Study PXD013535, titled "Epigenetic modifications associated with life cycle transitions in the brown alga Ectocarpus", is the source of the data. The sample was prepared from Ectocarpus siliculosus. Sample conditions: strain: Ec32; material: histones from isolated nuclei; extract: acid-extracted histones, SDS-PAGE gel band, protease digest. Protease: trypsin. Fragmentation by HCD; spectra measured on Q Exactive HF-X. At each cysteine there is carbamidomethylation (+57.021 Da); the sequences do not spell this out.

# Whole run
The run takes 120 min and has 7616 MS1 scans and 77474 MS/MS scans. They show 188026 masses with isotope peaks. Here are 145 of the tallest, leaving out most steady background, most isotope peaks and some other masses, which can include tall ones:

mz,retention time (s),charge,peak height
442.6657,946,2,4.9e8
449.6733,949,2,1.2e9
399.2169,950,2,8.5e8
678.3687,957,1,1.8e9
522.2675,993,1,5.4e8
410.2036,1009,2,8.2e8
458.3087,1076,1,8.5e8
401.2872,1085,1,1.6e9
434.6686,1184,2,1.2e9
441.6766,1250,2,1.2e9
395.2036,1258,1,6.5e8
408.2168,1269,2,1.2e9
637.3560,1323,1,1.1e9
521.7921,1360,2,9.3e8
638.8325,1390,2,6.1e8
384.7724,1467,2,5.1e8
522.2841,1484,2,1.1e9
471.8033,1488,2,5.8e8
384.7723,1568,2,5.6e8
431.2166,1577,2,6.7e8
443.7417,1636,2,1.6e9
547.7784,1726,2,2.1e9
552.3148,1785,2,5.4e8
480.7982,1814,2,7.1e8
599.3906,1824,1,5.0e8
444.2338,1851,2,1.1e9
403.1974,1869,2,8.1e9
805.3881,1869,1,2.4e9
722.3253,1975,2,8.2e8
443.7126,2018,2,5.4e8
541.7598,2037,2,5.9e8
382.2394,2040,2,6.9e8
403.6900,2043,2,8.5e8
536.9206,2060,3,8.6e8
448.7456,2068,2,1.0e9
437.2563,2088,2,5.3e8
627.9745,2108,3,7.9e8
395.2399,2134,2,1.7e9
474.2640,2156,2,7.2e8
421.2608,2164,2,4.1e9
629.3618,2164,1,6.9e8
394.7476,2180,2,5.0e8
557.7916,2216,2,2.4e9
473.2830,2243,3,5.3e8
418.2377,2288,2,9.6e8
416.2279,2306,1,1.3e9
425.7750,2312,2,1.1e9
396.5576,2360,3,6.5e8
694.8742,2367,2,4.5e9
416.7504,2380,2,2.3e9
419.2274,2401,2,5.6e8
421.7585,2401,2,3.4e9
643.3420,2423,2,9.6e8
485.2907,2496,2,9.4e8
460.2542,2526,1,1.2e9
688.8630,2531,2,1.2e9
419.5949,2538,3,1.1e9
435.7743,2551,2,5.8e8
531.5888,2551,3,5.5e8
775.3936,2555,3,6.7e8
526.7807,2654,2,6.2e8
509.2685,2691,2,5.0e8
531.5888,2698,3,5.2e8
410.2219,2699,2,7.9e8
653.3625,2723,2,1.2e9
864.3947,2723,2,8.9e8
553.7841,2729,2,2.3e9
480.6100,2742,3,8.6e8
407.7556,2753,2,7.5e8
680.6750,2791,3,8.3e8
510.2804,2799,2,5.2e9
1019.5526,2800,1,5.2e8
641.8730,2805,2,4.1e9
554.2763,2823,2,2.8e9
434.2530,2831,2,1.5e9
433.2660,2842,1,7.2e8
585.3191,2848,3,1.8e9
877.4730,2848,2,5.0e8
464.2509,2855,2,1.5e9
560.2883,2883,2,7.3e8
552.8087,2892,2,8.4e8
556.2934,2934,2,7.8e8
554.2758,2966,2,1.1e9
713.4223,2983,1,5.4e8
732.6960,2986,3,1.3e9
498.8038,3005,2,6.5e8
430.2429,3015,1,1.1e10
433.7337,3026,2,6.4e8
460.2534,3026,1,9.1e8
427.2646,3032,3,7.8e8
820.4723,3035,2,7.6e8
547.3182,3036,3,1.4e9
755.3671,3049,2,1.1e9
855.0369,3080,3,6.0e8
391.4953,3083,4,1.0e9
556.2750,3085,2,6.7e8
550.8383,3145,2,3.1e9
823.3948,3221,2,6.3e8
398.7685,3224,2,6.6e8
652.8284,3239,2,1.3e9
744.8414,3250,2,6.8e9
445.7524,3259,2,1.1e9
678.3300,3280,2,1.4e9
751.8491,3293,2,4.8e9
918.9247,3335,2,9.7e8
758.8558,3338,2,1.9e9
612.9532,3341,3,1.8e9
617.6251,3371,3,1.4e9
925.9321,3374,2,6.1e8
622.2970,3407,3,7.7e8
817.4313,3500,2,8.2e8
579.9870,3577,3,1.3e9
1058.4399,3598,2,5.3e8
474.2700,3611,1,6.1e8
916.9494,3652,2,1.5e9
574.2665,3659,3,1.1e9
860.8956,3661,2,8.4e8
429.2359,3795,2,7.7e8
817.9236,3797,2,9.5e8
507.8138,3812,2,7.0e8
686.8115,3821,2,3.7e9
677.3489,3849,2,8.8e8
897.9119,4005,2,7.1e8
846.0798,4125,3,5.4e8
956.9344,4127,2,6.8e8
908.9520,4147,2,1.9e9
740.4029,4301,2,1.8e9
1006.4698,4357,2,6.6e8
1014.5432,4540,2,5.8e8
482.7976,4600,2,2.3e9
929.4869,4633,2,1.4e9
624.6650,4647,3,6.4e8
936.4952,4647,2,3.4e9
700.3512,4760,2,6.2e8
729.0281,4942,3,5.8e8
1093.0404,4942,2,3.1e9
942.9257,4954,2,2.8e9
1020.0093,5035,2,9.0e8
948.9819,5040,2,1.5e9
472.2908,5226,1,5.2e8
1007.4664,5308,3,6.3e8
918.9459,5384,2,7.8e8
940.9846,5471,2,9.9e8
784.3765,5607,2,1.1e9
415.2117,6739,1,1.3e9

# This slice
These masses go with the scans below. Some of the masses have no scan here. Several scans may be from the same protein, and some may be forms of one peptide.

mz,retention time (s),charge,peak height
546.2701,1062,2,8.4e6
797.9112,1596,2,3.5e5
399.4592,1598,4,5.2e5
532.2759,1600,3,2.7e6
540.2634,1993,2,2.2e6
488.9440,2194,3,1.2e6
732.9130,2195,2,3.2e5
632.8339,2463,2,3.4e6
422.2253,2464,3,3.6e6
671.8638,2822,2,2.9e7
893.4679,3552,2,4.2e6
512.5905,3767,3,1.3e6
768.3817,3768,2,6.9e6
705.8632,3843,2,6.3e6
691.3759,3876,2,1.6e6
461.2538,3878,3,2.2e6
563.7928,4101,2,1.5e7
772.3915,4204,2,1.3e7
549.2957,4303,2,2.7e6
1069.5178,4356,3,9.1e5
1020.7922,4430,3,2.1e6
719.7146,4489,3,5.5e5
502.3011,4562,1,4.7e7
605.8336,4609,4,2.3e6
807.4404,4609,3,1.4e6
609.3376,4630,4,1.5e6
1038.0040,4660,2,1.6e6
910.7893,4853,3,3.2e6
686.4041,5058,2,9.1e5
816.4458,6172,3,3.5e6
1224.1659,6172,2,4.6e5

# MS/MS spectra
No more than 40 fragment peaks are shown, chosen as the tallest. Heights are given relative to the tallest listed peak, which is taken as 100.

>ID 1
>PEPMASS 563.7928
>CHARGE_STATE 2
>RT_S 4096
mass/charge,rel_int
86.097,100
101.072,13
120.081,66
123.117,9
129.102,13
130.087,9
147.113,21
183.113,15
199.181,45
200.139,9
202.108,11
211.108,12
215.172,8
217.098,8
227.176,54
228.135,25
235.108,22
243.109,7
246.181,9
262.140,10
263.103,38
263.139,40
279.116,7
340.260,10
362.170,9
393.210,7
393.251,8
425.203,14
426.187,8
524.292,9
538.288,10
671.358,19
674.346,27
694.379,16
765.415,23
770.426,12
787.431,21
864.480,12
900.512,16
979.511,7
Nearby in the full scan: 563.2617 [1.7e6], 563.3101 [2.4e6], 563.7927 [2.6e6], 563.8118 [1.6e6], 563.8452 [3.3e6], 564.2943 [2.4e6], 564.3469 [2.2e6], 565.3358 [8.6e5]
Sequence: FDVAGVLYDK (99%)
Protein: peptidylprolyl isomerase (CYN, D8LET7)
Marked peaks: 86.097 -> immonium L/I, 120.081 -> immonium F, 263.103 -> b2, 765.415 -> y7, 235.108 -> a2, 147.113 -> y1, 694.379 -> y6, 425.203 -> y3, 129.102 -> y1-H2O, 864.480 -> y8, 538.288 -> y4, 262.140 -> y2, 362.170 -> b3, 130.087 -> y1-NH3, 979.511 -> y9
Apparently also in the isolation window: LNQVFMFVK [z=2] - 228.135 -> b2, 246.181 -> y2, 393.251 -> y3, 524.292 -> y4, 671.358 -> y5, 770.426 -> y6

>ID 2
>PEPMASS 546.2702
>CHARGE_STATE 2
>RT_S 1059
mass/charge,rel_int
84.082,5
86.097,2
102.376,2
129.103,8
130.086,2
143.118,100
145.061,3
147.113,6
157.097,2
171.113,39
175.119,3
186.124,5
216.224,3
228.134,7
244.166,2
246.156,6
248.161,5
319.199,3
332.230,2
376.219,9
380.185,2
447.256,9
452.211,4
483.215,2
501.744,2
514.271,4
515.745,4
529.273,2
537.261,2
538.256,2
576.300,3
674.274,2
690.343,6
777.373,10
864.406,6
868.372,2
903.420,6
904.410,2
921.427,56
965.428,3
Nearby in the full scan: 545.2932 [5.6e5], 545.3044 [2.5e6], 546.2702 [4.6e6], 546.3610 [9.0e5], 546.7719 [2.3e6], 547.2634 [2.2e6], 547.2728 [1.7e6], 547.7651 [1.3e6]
Sequence: AVGSSNEAGATK (99%)
Protein: peptidylprolyl isomerase (CYN, D8LET7)
Marked peaks: 143.118 -> a2, 921.427 -> y10, 171.113 -> b2, 777.373 -> y8, 376.219 -> y4, 447.256 -> y5, 129.103 -> y1-H2O, 228.134 -> b3, 147.113 -> y1, 690.343 -> y7, 903.420 -> y10-H2O, 864.406 -> y9, 84.082 -> immonium K-NH3, 248.161 -> y2, 452.211 -> y10-H2O^2, 576.300 -> y6, 145.061 -> internal GS, 319.199 -> y3, 130.086 -> y1-NH3, 537.261 -> parent-H2O^2, 904.410 -> y10-NH3, 501.744 -> y11-H2O^2, 157.097 -> internal VG, 380.185 -> y8-H2O^2

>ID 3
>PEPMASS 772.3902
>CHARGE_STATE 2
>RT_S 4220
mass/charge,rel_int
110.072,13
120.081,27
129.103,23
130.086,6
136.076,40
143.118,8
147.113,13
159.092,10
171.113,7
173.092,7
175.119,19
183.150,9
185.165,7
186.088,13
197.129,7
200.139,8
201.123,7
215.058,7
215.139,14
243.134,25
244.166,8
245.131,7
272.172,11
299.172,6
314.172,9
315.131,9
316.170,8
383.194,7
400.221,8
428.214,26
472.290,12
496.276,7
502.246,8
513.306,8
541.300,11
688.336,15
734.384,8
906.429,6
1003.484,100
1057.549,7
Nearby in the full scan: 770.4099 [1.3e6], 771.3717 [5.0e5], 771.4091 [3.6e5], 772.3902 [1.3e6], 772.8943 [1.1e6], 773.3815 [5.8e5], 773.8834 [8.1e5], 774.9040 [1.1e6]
Sequence: LEANIPGDFDSLPR (99%)
Protein: peptidylprolyl isomerase (CYN, D8LET7)
Marked peaks: 1003.484 -> y9, 120.081 -> immonium F, 428.214 -> b4, 243.134 -> b2, 175.119 -> y1, 215.139 -> a2, 186.088 -> internal AN, 472.290 -> y4, 541.300 -> b5, 272.172 -> y2, 315.131 -> internal EAN, 314.172 -> b3, 513.306 -> a5, 734.384 -> y6, 502.246 -> y9^2, 400.221 -> a4, 201.123 -> internal SL, 383.194 -> internal IPGD, 906.429 -> y8, 299.172 -> internal ANI

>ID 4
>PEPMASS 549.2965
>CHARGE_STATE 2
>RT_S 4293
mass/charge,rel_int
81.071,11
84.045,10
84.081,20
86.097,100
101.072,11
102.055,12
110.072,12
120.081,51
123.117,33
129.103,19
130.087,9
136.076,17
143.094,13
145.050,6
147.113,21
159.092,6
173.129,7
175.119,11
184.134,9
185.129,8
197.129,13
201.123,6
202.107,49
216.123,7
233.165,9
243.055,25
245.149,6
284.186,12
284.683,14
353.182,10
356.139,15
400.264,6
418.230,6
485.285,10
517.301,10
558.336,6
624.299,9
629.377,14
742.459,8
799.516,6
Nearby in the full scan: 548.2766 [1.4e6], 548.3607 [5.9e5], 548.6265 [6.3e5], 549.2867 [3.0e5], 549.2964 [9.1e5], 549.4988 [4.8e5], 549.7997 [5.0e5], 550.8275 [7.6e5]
Sequence: [-17.0265]-QLQEVVEAAK (90%)
Protein: peptidylprolyl isomerase (CYN, D8LET7)
Marked peaks: 86.097 -> immonium L/I, 147.113 -> y1, 84.081 -> immonium K-NH3, 129.103 -> y1-H2O, 197.129 -> a2, 102.055 -> immonium E, 101.072 -> immonium Q, 84.045 -> a1, 353.182 -> b3, 517.301 -> y5, 130.087 -> y1-NH3, 201.123 -> y2-NH3, 418.230 -> y4

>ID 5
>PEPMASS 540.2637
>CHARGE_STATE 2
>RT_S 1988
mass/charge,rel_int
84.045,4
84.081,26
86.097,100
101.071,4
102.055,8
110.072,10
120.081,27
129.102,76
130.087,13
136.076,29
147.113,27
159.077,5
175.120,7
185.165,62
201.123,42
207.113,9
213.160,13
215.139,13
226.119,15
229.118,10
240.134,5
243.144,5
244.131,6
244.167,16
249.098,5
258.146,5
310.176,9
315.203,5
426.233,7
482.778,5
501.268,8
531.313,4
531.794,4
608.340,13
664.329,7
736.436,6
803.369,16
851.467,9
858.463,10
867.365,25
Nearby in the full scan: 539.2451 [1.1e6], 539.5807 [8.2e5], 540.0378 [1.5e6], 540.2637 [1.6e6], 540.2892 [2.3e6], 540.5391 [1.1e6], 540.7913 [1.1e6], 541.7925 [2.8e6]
Sequence: VISGM[+15.9949]ENWK (90%)
Protein: peptidylprolyl isomerase (CYN, D8LET7)
Marked peaks: 86.097 -> immonium L/I, 129.102 -> y1-H2O, 185.165 -> a2, 147.113 -> y1, 84.081 -> immonium K-NH3, 867.365 -> y7, 803.369 -> y7-CH4SO, 130.087 -> y1-NH3, 213.160 -> b2, 102.055 -> immonium E, 258.146 -> internal ISG, 240.134 -> internal ISG-H2O, 84.045 -> immonium E-H2O

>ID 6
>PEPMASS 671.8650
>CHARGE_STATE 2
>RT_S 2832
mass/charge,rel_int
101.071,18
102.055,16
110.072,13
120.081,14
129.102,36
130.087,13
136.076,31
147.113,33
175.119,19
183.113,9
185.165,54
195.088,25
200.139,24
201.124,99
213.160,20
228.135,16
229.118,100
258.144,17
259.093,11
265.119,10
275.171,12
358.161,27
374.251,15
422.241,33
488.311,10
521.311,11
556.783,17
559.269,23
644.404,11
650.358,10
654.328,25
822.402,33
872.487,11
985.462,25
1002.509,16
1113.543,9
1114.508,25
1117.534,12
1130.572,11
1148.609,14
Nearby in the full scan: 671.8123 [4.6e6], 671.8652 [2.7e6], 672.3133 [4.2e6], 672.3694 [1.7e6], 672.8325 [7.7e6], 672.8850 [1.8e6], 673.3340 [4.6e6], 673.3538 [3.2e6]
Sequence: IVQDDGAGVVLEK (90%)
Protein: peptidylprolyl isomerase (CYN, D8LET7)
Marked peaks: 185.165 -> a2, 129.102 -> y1-H2O, 147.113 -> y1, 213.160 -> b2, 101.071 -> immonium Q, 258.144 -> y2-H2O, 556.783 -> y11-H2O^2, 1002.509 -> y10, 102.055 -> immonium E, 228.135 -> internal AGV, 130.087 -> y1-NH3, 1130.572 -> y11, 644.404 -> y6, 488.311 -> y4, 1113.543 -> y11-NH3
Apparently also in the isolation window: VEEYGDEVFQK [z=2] - 229.118 -> b2, 275.171 -> y2, 358.161 -> b3, 422.241 -> y3, 521.311 -> y4, 822.402 -> y7, 985.462 -> y8, 1114.508 -> y9

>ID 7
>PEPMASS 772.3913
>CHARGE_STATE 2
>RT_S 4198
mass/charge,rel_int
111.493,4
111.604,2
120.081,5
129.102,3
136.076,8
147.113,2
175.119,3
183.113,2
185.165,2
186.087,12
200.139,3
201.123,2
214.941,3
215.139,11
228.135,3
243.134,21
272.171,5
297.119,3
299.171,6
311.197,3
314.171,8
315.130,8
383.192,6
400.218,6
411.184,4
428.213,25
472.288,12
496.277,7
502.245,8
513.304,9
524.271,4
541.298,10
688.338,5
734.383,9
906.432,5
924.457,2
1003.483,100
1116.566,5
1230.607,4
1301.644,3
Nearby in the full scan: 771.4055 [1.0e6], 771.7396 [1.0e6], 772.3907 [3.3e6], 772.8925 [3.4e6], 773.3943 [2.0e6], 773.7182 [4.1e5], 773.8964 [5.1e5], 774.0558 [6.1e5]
Same precursor as scan 3 and at about the same time. The peaks in common include that scan's b5, y1, y2, y4, y6, y8, y9 and y9^2.
Sequence: LEANIPGDFDSLPR (99%)
Protein: peptidylprolyl isomerase (CYN, D8LET7)
Marked peaks: 1003.483 -> y9, 428.213 -> b4, 243.134 -> b2, 186.087 -> internal AN, 472.288 -> y4, 215.139 -> a2, 541.298 -> b5, 734.383 -> y6, 513.304 -> a5, 502.245 -> y9^2, 315.130 -> internal EAN, 314.171 -> b3, 400.218 -> a4, 383.192 -> internal IPGD, 299.171 -> internal ANI, 906.432 -> y8, 1116.566 -> y10, 120.081 -> immonium F, 272.171 -> y2, 1230.607 -> y11, 524.271 -> b5-NH3, 411.184 -> b4-NH3, 175.119 -> y1, 1301.644 -> y12, 200.139 -> internal NI-CO, 228.135 -> internal NI, 297.119 -> internal EAN-H2O, 201.123 -> internal SL, 183.113 -> internal SL-H2O

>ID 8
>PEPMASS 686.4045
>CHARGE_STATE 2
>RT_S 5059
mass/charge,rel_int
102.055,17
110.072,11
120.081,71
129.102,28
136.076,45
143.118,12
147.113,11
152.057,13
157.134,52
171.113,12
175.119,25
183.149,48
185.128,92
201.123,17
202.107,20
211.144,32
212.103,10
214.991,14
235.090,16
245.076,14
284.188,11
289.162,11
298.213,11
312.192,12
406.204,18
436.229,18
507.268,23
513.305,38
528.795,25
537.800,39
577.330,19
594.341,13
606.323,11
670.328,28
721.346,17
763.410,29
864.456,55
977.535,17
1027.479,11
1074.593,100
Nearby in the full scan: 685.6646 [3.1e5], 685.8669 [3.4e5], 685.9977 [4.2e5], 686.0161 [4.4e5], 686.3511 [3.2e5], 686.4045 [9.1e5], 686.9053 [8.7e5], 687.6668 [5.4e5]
Sequence: AILPLTWTTLSR (99%)
Protein: Mitochondrial carrier protein PET8 (Esi_0000_0386, D8LBD1)
Marked peaks: 1074.593 -> y9, 185.128 -> b2, 864.456 -> y7, 157.134 -> a2, 183.149 -> internal LP-CO, 537.800 -> y9^2, 211.144 -> internal LP, 763.410 -> y6, 175.119 -> y1, 528.795 -> y9-H2O^2, 577.330 -> y5, 977.535 -> y8, 201.123 -> internal LS, 594.341 -> y10^2, 312.192 -> internal PLT, 298.213 -> b3

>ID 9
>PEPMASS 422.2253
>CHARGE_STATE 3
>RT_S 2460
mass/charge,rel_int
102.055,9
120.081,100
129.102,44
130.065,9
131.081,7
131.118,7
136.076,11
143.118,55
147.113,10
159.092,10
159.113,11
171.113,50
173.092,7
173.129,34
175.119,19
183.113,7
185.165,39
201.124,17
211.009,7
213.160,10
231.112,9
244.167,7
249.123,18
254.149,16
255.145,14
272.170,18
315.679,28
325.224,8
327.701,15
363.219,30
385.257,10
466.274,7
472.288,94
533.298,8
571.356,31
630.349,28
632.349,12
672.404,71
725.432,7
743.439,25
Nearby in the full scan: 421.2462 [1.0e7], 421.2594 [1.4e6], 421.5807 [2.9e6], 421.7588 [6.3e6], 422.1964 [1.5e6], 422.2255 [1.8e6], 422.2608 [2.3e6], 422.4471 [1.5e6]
Sequence: ASVEFVMEKPK (90%)
Protein: peptidylprolyl isomerase (CYN, D8LET7)
Marked peaks: 120.081 -> immonium F, 129.102 -> y1-H2O, 632.349 -> y5, 147.113 -> y1, 102.055 -> immonium E, 244.167 -> y2, 131.081 -> a2
Apparently also in the isolation window: VATVSLPR [z=2] - 171.113 -> b2, 175.119 -> y1, 272.170 -> y2, 385.257 -> y3, 472.288 -> y4, 571.356 -> y5, 672.404 -> y6, 743.439 -> y7

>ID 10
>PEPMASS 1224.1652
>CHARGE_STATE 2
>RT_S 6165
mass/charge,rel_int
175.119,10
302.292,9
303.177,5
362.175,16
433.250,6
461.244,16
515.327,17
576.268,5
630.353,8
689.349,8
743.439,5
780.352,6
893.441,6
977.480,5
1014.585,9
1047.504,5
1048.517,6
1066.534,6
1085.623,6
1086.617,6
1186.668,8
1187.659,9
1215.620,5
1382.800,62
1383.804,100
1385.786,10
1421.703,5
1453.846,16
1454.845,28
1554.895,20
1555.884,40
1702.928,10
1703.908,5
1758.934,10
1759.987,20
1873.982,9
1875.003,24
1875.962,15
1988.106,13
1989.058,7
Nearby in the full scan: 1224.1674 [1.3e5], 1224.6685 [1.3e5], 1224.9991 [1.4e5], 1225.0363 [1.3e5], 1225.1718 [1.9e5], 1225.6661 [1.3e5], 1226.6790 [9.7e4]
Sequence: LTM[+15.9949]VLDGFTAPVTAGTIIDLVQR (99%)
Protein: peptidylprolyl isomerase (CYN, D8LET7)
Marked peaks: 1383.804 -> y13+i, 1382.800 -> y13, 1454.845 -> y14+i, 1554.895 -> y15, 515.327 -> y4, 461.244 -> b4, 1453.846 -> y14, 362.175 -> b3, 175.119 -> y1, 1014.585 -> y9, 1873.982 -> y18, 630.353 -> y5, 1186.668 -> y11, 689.349 -> b6, 893.441 -> b8, 1086.617 -> y10+i, 1085.623 -> y10, 433.250 -> a4, 303.177 -> y2, 743.439 -> y6, 1047.504 -> b10-H2O

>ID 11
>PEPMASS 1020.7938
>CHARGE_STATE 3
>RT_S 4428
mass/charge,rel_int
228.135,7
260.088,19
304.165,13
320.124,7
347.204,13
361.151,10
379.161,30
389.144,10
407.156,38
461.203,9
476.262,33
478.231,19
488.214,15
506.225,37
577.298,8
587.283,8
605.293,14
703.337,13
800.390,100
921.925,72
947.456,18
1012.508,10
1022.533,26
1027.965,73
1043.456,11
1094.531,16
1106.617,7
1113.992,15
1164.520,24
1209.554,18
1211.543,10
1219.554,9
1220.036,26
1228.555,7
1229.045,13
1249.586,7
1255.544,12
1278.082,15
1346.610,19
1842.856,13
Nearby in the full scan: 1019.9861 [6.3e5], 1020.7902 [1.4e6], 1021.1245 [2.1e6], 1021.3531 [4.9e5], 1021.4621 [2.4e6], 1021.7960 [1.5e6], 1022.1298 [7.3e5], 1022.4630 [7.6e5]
Sequence: SDGFVVQTGDPDPEGNVHDFFPPGSDTAR (99%)
Protein: peptidylprolyl isomerase (CYN, D8LET7)
Marked peaks: 800.390 -> y8, 1027.965 -> y19^2, 921.925 -> y17^2, 407.156 -> b4, 506.225 -> b5, 379.161 -> a4, 1220.036 -> y23-NH3^2, 1164.520 -> y22^2, 478.231 -> a5, 1346.610 -> y12, 260.088 -> b3, 947.456 -> y9, 1209.554 -> y11, 1094.531 -> y10, 1278.082 -> y24^2, 1113.992 -> y21^2, 488.214 -> b5-H2O, 605.293 -> b6, 304.165 -> internal GFV, 703.337 -> y7, 347.204 -> y3, 1842.856 -> y17, 389.144 -> b4-H2O, 577.298 -> a6, 587.283 -> b6-H2O, 228.135 -> internal VQ, 320.124 -> internal DGF

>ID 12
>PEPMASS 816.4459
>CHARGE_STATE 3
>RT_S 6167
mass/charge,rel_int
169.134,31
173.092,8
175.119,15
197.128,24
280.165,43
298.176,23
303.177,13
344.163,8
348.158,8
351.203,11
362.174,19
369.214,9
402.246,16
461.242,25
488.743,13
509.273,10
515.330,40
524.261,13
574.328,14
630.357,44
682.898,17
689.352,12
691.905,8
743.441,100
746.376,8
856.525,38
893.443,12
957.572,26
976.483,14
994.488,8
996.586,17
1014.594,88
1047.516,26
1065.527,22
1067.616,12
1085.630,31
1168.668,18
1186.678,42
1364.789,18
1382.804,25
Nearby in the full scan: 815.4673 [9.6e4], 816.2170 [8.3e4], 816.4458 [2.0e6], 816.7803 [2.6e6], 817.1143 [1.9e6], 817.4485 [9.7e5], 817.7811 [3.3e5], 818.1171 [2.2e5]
The same neutral mass as scan 10, at another charge and at about the same time. The peaks in common include scan 10's y2, y4, y5, y6, y9, y10, y11 and y13.
Sequence: LTM[+15.9949]VLDGFTAPVTAGTIIDLVQR (99%)
Protein: peptidylprolyl isomerase (CYN, D8LET7)
Marked peaks: 743.441 -> y6, 1014.594 -> y9, 630.357 -> y5, 1186.678 -> y11, 515.330 -> y4, 856.525 -> y7, 1085.630 -> y10, 957.572 -> y8, 1047.516 -> b10-H2O, 461.242 -> b4, 1382.804 -> y13, 197.128 -> b2-H2O, 298.176 -> b3-CH4SO, 1065.527 -> b10, 362.174 -> b3, 1364.789 -> y13-H2O, 1168.668 -> y11-H2O, 682.898 -> y13-H2O^2, 996.586 -> y9-H2O, 402.246 -> y3, 175.119 -> y1, 574.328 -> b5, 976.483 -> b9-H2O, 303.177 -> y2, 689.352 -> b6, 1067.616 -> y10-H2O, 893.443 -> b8, 369.214 -> internal TAPV, 173.092 -> internal TA, 691.905 -> y13^2, 746.376 -> b7, 344.163 -> b3-H2O, 994.488 -> b9, 348.158 -> internal TM[+15.9949]V

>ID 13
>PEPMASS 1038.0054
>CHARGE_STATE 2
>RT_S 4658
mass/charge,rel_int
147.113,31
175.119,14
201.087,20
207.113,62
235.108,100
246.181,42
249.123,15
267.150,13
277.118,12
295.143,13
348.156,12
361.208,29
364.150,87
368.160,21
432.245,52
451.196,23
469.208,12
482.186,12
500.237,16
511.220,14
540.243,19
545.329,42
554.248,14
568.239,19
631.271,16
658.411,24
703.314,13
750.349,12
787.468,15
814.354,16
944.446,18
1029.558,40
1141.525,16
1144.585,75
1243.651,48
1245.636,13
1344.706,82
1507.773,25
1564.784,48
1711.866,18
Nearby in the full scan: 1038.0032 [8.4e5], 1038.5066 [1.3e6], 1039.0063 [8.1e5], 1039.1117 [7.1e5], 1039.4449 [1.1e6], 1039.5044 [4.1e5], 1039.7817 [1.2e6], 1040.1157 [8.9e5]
Sequence: YAEFGYTVDNQELLADVK (99%)
Protein: peptidylprolyl isomerase (CYN, D8LET7)
Marked peaks: 235.108 -> b2, 364.150 -> b3, 1344.706 -> y12, 1144.585 -> y10, 207.113 -> a2, 432.245 -> y4, 1564.784 -> y14, 1243.651 -> y11, 246.181 -> y2, 545.329 -> y5, 1029.558 -> y9, 147.113 -> y1, 361.208 -> y3, 1507.773 -> y13, 658.411 -> y6, 368.160 -> internal FGY, 201.087 -> internal AE, 568.239 -> b5, 540.243 -> a5, 1711.866 -> y15, 249.123 -> internal EF-CO, 511.220 -> b4, 277.118 -> internal EF, 469.208 -> internal FGYT, 348.156 -> internal AEF

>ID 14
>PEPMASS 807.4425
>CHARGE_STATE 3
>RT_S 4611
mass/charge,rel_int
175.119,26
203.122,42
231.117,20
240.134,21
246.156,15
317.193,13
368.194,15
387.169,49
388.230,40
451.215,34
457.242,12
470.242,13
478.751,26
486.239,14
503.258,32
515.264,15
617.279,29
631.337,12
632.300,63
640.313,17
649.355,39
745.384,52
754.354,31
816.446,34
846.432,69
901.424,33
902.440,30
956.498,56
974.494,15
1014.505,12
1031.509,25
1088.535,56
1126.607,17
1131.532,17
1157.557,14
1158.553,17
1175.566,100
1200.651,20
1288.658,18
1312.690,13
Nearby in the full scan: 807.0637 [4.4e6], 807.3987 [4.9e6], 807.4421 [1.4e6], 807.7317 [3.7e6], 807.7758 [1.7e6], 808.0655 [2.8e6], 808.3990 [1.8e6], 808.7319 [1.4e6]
Sequence: VNKDPISLLQWGLPIDCKPAR (90%)
Protein: peptidylprolyl isomerase (CYN, D8LET7)
Marked peaks: 956.498 -> y8, 478.751 -> y8^2, 175.119 -> y1, 1126.607 -> y10, 246.156 -> y2, 1312.690 -> y11, 470.242 -> y8-NH3^2, 457.242 -> b4, 631.337 -> y5
Apparently also in the isolation window: VMPAAM[+15.9949]PGVNFLSGGQTLEDAAAR [z=3] - 231.117 -> b2, 317.193 -> y3, 388.230 -> y4, 503.258 -> y5, 617.279 -> b6, 632.300 -> y6, 745.384 -> y7, 846.432 -> y8, 974.494 -> y9, 1031.509 -> y10, 1088.535 -> y11, 1131.532 -> b11, 1175.566 -> y12, 1288.658 -> y13

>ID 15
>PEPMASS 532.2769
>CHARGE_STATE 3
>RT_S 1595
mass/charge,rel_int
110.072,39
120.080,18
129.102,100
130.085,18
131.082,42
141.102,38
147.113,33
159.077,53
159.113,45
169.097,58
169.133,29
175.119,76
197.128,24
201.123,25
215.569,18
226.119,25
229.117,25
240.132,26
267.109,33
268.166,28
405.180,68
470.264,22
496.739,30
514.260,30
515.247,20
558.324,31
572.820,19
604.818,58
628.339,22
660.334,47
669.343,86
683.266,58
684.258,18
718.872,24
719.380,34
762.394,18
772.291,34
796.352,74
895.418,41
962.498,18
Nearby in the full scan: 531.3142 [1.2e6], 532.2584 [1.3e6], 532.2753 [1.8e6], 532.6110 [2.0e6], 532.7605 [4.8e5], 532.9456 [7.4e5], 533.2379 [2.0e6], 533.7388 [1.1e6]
Sequence: ASVEFVM[+15.9949]EKPKGEK (99%)
Protein: peptidylprolyl isomerase (CYN, D8LET7)
Marked peaks: 129.102 -> y1-H2O, 669.343 -> y11^2, 405.180 -> internal M[+15.9949]EK, 604.818 -> y10^2, 159.077 -> b2, 660.334 -> b12^2, 131.082 -> a2, 719.380 -> y12^2+i, 147.113 -> y1, 558.324 -> y5, 240.132 -> b3-H2O, 718.872 -> y12^2, 572.820 -> y10-CH4SO^2, 762.394 -> y13^2, 962.498 -> y8, 130.085 -> y1-NH3, 120.080 -> immonium F

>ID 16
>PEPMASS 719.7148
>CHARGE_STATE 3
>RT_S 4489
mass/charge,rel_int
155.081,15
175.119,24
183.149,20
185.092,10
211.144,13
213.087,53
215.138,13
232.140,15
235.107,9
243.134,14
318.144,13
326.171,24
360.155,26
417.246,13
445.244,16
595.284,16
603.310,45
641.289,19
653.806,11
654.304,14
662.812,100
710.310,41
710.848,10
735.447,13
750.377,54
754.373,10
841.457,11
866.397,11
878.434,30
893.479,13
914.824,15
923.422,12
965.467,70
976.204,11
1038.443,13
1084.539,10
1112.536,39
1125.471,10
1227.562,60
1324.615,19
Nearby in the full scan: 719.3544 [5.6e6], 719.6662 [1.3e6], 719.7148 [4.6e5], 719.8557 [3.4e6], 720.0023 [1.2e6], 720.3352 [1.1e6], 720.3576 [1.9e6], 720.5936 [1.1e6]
Sequence: GSGGLGGLLASWGETTKEPIAR (60%)
Protein: Mitochondrial carrier protein PET8 (Esi_0000_0386, D8LBD1), if the peptide is right
Marked peaks: 175.119 -> y1, 893.479 -> y17^2
Apparently also in the isolation window: LPDFSQFGEIER [z=2] - 211.144 -> b2, 326.171 -> b3, 417.246 -> y3, 603.310 -> y5, 750.377 -> y6, 878.434 -> y7, 965.467 -> y8, 1112.536 -> y9, 1227.562 -> y10, 1324.615 -> y11

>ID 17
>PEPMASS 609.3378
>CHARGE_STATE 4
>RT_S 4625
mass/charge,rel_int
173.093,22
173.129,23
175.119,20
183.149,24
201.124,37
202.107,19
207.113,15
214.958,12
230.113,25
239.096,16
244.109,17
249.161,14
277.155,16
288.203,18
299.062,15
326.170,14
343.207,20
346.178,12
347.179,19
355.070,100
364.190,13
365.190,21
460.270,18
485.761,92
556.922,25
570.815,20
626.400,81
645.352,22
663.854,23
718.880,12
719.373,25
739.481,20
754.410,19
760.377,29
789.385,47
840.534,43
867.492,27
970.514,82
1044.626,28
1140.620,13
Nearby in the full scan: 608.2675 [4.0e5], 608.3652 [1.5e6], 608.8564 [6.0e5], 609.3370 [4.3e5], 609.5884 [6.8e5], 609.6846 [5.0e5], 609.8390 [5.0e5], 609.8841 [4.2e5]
Sequence: VNKDPISLLQWGLPIDCK[+14.0157]PAR (40%)
Protein: peptidylprolyl isomerase (CYN, D8LET7), if the peptide is right
Marked peaks: 485.761 -> y8^2, 970.514 -> y8, 760.377 -> y6, 867.492 -> b8, 719.373 -> y12-NH3^2, 663.854 -> y11^2, 645.352 -> y5, 175.119 -> y1, 343.207 -> y3, 570.815 -> y10^2, 754.410 -> b7, 326.170 -> internal DPI, 1140.620 -> y10, 718.880 -> y12-H2O^2

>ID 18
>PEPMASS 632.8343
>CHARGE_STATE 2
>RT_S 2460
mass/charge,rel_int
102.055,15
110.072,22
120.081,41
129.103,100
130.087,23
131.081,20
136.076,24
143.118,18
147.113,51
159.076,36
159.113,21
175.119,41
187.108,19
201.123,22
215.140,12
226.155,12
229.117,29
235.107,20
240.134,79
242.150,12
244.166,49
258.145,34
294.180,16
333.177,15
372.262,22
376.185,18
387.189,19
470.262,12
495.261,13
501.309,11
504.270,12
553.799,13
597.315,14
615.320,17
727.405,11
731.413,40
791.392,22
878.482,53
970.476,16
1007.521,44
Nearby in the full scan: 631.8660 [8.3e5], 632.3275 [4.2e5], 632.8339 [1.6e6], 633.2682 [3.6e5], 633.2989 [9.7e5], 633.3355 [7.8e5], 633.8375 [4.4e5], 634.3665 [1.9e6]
Compared with scan 15, this peptide measures about 330.15 Da lighter. Recurring here: that scan's b2 and y1. Moved by the same mass, divided by the ion's charge: that scan's y11^2 to 504.270 (y8^2 here), y12^2 to 553.799 (y9^2 here), y13^2 to 597.315 (y10^2 here).
Sequence: ASVEFVMEKPK (99%)
Protein: peptidylprolyl isomerase (CYN, D8LET7)
Marked peaks: 129.103 -> y1-H2O, 240.134 -> b3-H2O, 878.482 -> y7, 147.113 -> y1, 244.166 -> y2, 1007.521 -> y8, 120.081 -> immonium F, 731.413 -> y6, 159.076 -> b2, 258.145 -> b3, 229.117 -> internal VE, 130.087 -> y1-NH3, 372.262 -> y3, 201.123 -> internal VE-CO, 159.113 -> internal SV-CO, 131.081 -> a2, 387.189 -> b4, 187.108 -> internal SV, 376.185 -> internal VEF, 615.320 -> b6-H2O, 102.055 -> immonium E, 597.315 -> y10^2, 553.799 -> y9^2, 495.261 -> y8-H2O^2, 226.155 -> y2-H2O, 504.270 -> y8^2, 501.309 -> y4

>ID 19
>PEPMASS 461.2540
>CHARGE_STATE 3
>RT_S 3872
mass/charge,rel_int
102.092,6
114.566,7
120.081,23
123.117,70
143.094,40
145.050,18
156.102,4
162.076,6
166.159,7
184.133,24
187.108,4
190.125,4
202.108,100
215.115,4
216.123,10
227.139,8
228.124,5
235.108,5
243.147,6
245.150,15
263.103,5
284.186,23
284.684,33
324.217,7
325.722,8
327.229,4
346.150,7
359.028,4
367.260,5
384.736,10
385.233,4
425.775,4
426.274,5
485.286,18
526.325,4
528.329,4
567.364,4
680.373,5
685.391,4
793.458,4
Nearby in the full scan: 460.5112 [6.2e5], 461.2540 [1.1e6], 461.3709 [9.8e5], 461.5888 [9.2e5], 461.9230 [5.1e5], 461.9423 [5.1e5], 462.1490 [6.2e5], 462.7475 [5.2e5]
Compared with scan 1, the neutral mass is about 255.17 Da heavier. The peaks in common include scan 1's b2. Moved by the same mass: scan 1's y3 to 680.373 (y5 here), y4 to 793.458 (y6 here).
Sequence: FDVAGVLYDKVR (90%)
Protein: peptidylprolyl isomerase (CYN, D8LET7)
Marked peaks: 120.081 -> immonium F, 263.103 -> b2, 235.108 -> a2, 680.373 -> y5, 793.458 -> y6

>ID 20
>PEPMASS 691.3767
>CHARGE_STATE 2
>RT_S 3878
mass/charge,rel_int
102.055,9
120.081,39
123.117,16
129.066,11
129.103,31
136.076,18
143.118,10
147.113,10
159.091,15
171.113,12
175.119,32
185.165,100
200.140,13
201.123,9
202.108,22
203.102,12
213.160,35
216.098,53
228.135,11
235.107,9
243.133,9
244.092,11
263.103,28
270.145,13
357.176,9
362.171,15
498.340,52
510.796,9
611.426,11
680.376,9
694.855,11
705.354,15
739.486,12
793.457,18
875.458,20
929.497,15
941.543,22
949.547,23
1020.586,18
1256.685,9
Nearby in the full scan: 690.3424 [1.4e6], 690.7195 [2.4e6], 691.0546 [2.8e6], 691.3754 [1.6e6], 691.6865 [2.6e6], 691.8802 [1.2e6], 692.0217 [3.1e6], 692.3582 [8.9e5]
The same neutral mass as scan 19, at another charge and at about the same time. Shared peaks include scan 19's b2, y5 and y6.
Sequence: FDVAGVLYDKVR (99%)
Protein: peptidylprolyl isomerase (CYN, D8LET7)
Marked peaks: 120.081 -> immonium F, 175.119 -> y1, 263.103 -> b2, 949.547 -> y8, 1020.586 -> y9, 793.457 -> y6, 136.076 -> immonium Y, 362.171 -> b3, 228.135 -> internal VAG, 510.796 -> y9^2, 680.376 -> y5, 235.107 -> a2
Apparently also in the isolation window: VISSIEGKDTVSDQLPLIR [z=3] - 213.160 -> b2, 498.340 -> y4, 611.426 -> y5, 739.486 -> y6, 929.497 -> b9, 941.543 -> y8, 1256.685 -> y11

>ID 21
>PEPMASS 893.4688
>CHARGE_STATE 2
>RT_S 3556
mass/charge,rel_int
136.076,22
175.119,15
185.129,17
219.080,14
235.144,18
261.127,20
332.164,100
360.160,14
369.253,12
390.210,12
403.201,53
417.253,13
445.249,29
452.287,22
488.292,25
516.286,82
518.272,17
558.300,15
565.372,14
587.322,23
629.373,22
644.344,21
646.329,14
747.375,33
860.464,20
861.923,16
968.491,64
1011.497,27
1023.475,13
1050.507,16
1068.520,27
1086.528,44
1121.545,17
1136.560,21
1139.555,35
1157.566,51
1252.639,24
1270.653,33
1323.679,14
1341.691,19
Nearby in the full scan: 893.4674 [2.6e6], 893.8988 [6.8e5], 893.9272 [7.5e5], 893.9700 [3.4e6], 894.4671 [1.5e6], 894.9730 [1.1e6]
Sequence: no confident match

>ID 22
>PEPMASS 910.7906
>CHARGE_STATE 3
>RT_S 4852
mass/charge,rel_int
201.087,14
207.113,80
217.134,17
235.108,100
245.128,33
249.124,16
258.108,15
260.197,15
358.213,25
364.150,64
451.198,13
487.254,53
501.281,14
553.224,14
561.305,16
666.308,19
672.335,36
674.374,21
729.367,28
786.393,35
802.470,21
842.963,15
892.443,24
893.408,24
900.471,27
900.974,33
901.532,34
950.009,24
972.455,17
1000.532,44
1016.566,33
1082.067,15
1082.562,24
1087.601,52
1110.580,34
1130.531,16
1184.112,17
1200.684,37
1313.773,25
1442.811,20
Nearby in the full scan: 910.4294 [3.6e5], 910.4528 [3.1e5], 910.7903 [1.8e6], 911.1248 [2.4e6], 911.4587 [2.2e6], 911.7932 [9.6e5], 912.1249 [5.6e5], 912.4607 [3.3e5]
Against scan 13, the neutral mass is about 655.35 Da heavier. Shared peaks include scan 13's b2 and b3. Shifted by that mass: that scan's y1 to 802.470 (y7 here), y2 to 901.532 (y8 here), y3 to 1016.566 (y9 here), y4 to 1087.601 (y10 here), y5 to 1200.684 (y11 here).
Sequence: YAEFGYTVDNQELLADVKEGDIIK (99%)
Protein: peptidylprolyl isomerase (CYN, D8LET7)
Marked peaks: 235.108 -> b2, 207.113 -> a2, 364.150 -> b3, 1087.601 -> y10, 1000.532 -> y18^2, 1200.684 -> y11, 901.532 -> y8, 1110.580 -> y20^2, 1016.566 -> y9, 900.974 -> y16^2+i, 900.471 -> y16^2, 1313.773 -> y12, 950.009 -> y17^2, 1082.562 -> y19^2+i, 674.374 -> y6, 802.470 -> y7, 1442.811 -> y13, 1184.112 -> y21^2, 260.197 -> y2, 842.963 -> y15^2, 258.108 -> internal QE, 1082.067 -> y19^2, 201.087 -> internal AE

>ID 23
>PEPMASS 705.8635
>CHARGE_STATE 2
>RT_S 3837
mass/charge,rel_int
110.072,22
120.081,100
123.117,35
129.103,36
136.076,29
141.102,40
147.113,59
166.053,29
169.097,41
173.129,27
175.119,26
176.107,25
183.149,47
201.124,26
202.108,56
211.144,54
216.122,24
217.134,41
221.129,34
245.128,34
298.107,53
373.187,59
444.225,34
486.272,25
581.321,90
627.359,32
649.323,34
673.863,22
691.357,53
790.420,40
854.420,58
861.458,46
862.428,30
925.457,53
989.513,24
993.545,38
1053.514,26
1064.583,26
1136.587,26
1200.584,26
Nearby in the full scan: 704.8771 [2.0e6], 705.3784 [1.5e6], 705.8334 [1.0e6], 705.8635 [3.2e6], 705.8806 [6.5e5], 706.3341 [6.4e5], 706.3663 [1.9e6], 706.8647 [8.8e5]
Sequence: LPFQAYGALGM[+15.9949]AR (99%)
Protein: peptidylprolyl isomerase (CYN, D8LET7)
Marked peaks: 120.081 -> immonium F, 373.187 -> internal PFQ, 854.420 -> y8, 211.144 -> b2, 925.457 -> y9, 691.357 -> y7, 183.149 -> a2, 861.458 -> y9-CH4SO, 790.420 -> y8-CH4SO, 444.225 -> internal PFQA, 649.323 -> y12^2, 627.359 -> y7-CH4SO, 136.076 -> immonium Y, 1053.514 -> y10, 1136.587 -> y11-CH4SO, 175.119 -> y1, 1200.584 -> y11, 486.272 -> b4, 989.513 -> y10-CH4SO, 673.863 -> parent-CH4SO^2

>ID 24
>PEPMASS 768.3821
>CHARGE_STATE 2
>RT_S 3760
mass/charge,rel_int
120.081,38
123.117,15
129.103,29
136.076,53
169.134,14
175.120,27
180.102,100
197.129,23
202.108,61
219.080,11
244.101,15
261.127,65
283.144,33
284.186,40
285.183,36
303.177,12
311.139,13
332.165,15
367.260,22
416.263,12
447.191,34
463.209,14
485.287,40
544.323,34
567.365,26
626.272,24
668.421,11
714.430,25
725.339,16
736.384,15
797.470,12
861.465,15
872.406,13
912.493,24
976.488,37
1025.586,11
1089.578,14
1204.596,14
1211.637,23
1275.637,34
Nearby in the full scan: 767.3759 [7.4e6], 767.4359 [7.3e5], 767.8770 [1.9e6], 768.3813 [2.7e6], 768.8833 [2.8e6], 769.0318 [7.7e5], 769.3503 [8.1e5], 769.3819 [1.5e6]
Sequence: LM[+15.9949]ADIDM[+15.9949]GLGALQR (99%)
Protein: peptidylprolyl isomerase (CYN, D8LET7)
Marked peaks: 261.127 -> b2, 976.488 -> y9, 544.323 -> y5, 1275.637 -> y12, 447.191 -> b4, 175.120 -> y1, 714.430 -> y7, 912.493 -> y9-CH4SO, 1211.637 -> y12-CH4SO, 197.129 -> b2-CH4SO, 861.465 -> y8, 736.384 -> parent-CH4SO^2, 332.165 -> b3, 1089.578 -> y10, 1204.596 -> y11, 416.263 -> y3, 303.177 -> y2, 797.470 -> y8-CH4SO

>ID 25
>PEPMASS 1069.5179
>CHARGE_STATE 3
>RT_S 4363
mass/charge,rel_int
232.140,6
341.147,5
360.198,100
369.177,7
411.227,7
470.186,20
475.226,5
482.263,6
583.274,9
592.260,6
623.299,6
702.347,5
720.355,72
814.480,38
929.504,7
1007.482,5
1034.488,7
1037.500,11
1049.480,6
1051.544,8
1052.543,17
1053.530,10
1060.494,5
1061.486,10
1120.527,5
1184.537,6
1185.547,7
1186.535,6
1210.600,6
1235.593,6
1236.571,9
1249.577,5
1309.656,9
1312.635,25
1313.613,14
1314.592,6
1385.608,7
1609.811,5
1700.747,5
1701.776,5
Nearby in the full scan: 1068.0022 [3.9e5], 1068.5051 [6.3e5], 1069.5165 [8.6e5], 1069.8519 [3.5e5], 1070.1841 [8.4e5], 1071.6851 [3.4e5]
Sequence: LDEAYPVHATIVSNVGNLEAM[+15.9949]M[+15.9949]VPPDYTK (90%)
Protein: peptidylprolyl isomerase (CYN, D8LET7)
Marked peaks: 720.355 -> y6, 1309.656 -> b12, 411.227 -> y3, 1185.547 -> b22-H2O^2, 1184.537 -> y10, 1210.600 -> b11, 1235.593 -> b23-NH3^2, 592.260 -> b5, 623.299 -> y5, 702.347 -> y6-H2O, 1120.527 -> y10-CH4SO, 1609.811 -> b15, 1249.577 -> y11-CH4SO, 475.226 -> y8-NH3^2

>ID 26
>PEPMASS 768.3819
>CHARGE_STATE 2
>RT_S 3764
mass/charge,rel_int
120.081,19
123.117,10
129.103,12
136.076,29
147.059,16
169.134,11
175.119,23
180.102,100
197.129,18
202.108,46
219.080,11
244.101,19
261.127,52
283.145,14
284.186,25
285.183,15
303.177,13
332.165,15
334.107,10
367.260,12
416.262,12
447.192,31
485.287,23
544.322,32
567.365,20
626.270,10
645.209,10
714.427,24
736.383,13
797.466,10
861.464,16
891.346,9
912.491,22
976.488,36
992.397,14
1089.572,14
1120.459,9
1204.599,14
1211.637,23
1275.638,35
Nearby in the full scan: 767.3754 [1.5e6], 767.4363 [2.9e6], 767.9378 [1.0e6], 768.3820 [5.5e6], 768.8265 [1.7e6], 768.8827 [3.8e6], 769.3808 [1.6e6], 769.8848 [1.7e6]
The same precursor as scan 24 and at about the same time. The peaks in common include that scan's y3, y5, y7, y8, y9, y10, y11 and y12.
Sequence: LM[+15.9949]ADIDM[+15.9949]GLGALQR (99%)
Protein: peptidylprolyl isomerase (CYN, D8LET7)
Marked peaks: 261.127 -> b2, 976.488 -> y9, 1275.638 -> y12, 544.322 -> y5, 447.192 -> b4, 714.427 -> y7, 1211.637 -> y12-CH4SO, 175.119 -> y1, 912.491 -> y9-CH4SO, 197.129 -> b2-CH4SO, 861.464 -> y8, 332.165 -> b3, 1204.599 -> y11, 1089.572 -> y10, 736.383 -> parent-CH4SO^2, 303.177 -> y2, 416.262 -> y3, 334.107 -> internal M[+15.9949]AD, 797.466 -> y8-CH4SO

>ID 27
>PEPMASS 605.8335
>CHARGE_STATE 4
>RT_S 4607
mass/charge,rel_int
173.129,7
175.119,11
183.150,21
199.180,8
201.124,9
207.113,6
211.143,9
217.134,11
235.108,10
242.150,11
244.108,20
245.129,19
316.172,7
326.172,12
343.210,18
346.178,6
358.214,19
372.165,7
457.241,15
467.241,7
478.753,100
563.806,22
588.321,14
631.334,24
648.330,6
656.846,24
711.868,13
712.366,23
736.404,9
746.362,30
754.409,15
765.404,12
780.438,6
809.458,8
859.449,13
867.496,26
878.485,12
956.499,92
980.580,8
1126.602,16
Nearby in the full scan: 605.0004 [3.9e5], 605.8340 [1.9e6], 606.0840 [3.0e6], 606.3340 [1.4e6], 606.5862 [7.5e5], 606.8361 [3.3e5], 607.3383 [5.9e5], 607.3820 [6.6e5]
Same neutral mass as scan 14, at another charge and at about the same time. The peaks in common include that scan's b4, y1, y5, y8, y8^2 and y10.
Sequence: VNKDPISLLQWGLPIDCKPAR (99%)
Protein: peptidylprolyl isomerase (CYN, D8LET7)
Marked peaks: 478.753 -> y8^2, 956.499 -> y8, 746.362 -> y6, 867.496 -> b8, 656.846 -> y11^2, 631.334 -> y5, 712.366 -> y12-NH3^2, 563.806 -> y10^2, 183.150 -> internal PI-CO, 244.108 -> internal WG, 343.210 -> y3, 1126.602 -> y10, 754.409 -> b7, 457.241 -> b4, 859.449 -> y7, 711.868 -> y12-H2O^2, 326.172 -> internal DPI, 175.119 -> y1, 242.150 -> internal LQ, 201.124 -> internal IS, 736.404 -> y19^3, 211.143 -> internal PI, 980.580 -> b9, 372.165 -> internal QWG, 316.172 -> y5^2, 173.129 -> internal IS-CO, 648.330 -> y11-NH3^2

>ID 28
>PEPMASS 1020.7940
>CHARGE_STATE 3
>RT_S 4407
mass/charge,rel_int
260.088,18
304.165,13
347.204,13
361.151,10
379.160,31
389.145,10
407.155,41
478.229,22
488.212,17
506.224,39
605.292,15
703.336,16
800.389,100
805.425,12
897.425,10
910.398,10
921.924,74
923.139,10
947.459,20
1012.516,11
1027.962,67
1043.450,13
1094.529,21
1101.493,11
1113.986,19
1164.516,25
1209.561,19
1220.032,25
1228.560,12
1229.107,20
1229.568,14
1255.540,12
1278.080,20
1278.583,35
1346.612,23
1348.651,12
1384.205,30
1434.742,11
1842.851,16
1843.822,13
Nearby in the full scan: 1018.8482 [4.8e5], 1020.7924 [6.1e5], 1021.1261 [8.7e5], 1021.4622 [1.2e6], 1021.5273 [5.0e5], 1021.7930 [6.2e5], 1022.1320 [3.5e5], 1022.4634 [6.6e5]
The same precursor as scan 11 and at about the same time. Shared peaks include that scan's y11, y12, y17, y17^2, y19^2, y21^2, y22^2 and y24^2.
Sequence: SDGFVVQTGDPDPEGNVHDFFPPGSDTAR (99%)
Protein: peptidylprolyl isomerase (CYN, D8LET7)
Marked peaks: 800.389 -> y8, 921.924 -> y17^2, 1027.962 -> y19^2, 407.155 -> b4, 506.224 -> b5, 1278.583 -> y24^2+i, 379.160 -> a4, 1164.516 -> y22^2, 1220.032 -> y23-NH3^2, 1346.612 -> y12, 478.229 -> a5, 1094.529 -> y10, 947.459 -> y9, 1278.080 -> y24^2, 1209.561 -> y11, 1113.986 -> y21^2, 260.088 -> b3, 488.212 -> b5-H2O, 703.336 -> y7, 1842.851 -> y17, 605.292 -> b6, 347.204 -> y3, 304.165 -> internal GFV, 389.145 -> b4-H2O

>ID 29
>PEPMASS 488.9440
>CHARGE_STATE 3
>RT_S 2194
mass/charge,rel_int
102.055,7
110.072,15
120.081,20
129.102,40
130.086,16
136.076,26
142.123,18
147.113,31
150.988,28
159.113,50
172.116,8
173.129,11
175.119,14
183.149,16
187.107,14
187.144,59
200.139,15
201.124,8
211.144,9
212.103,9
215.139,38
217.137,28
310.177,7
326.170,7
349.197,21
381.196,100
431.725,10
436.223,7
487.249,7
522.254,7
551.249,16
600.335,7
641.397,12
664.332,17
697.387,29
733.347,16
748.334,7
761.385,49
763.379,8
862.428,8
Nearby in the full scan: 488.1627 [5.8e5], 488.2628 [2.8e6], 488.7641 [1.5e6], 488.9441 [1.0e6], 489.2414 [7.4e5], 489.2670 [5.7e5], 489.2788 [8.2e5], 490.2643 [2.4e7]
Sequence: SVAQTSLHPANVIK (90%)
Protein: Mitochondrial carrier protein PET8 (Esi_0000_0386, D8LBD1)
Marked peaks: 159.113 -> a2, 129.102 -> y1-H2O, 147.113 -> y1, 130.086 -> y1-NH3, 110.072 -> immonium H, 187.107 -> b2, 641.397 -> y6, 487.249 -> b5
Apparently also in the isolation window: ITPLDM[+15.9949]AAK [z=2] - 215.139 -> b2, 436.223 -> y4, 551.249 -> y5, 664.332 -> y6, 761.385 -> y7, 862.428 -> y8

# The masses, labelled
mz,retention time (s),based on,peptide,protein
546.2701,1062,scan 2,AVGSSNEAGATK,CYN
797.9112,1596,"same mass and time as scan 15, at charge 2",ASVEFVM[+15.9949]EKPKGEK,CYN
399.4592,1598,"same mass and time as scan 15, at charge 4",ASVEFVM[+15.9949]EKPKGEK,CYN
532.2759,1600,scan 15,ASVEFVM[+15.9949]EKPKGEK,CYN
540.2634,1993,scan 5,VISGM[+15.9949]ENWK,CYN
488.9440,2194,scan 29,SVAQTSLHPANVIK,Mitochondrial carrier protein PET8 (D8LBD1)
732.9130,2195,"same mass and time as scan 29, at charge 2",SVAQTSLHPANVIK,Mitochondrial carrier protein PET8 (D8LBD1)
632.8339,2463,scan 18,ASVEFVMEKPK,CYN
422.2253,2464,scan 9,ASVEFVMEKPK,CYN
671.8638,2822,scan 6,IVQDDGAGVVLEK,CYN
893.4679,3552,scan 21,no label,-
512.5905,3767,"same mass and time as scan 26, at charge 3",LM[+15.9949]ADIDM[+15.9949]GLGALQR,CYN
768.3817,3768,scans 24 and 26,LM[+15.9949]ADIDM[+15.9949]GLGALQR,CYN
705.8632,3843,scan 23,LPFQAYGALGM[+15.9949]AR,CYN
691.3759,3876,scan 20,FDVAGVLYDKVR,CYN
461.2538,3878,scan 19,FDVAGVLYDKVR,CYN
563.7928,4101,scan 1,FDVAGVLYDK,CYN
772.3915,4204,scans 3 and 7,LEANIPGDFDSLPR,CYN
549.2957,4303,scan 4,[-17.0265]-QLQEVVEAAK,CYN
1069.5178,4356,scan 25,LDEAYPVHATIVSNVGNLEAM[+15.9949]M[+15.9949]VPPDYTK,CYN
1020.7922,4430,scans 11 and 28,SDGFVVQTGDPDPEGNVHDFFPPGSDTAR,CYN
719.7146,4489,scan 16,GSGGLGGLLASWGETTKEPIAR (uncertain),"Mitochondrial carrier protein PET8 (D8LBD1), if the peptide is right"
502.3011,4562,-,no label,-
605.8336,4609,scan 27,VNKDPISLLQWGLPIDCKPAR,CYN
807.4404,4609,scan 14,VNKDPISLLQWGLPIDCKPAR,CYN
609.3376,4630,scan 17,VNKDPISLLQWGLPIDCK[+14.0157]PAR (only a guess),"CYN, if the peptide is right"
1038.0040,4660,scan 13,YAEFGYTVDNQELLADVK,CYN
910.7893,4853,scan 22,YAEFGYTVDNQELLADVKEGDIIK,CYN
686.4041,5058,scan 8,AILPLTWTTLSR,Mitochondrial carrier protein PET8 (D8LBD1)
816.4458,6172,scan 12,LTM[+15.9949]VLDGFTAPVTAGTIIDLVQR,CYN
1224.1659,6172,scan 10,LTM[+15.9949]VLDGFTAPVTAGTIIDLVQR,CYN

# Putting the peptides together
- Scans 1, 2, 3, 4, 5, 6, 7, 9, 10, 11, 12, 13, 14, 15, 18, 19, 20, 22, 23, 24, 25, 26, 27 and 28: 17 peptides of peptidylprolyl isomerase (CYN, D8LET7). These scans cover residues 103-133, 165-203, 206-234, 236-249, 254-302, 313-341, 373-385, 418-441 and 445-453 of its 456 residues. Scan 17 may belong here too.
- Scans 8 and 29: 2 peptides of Mitochondrial carrier protein PET8 (Esi_0000_0386, D8LBD1). These scans cover residues 139-152 and 163-174 of its 423 residues. Scan 16 may belong here too.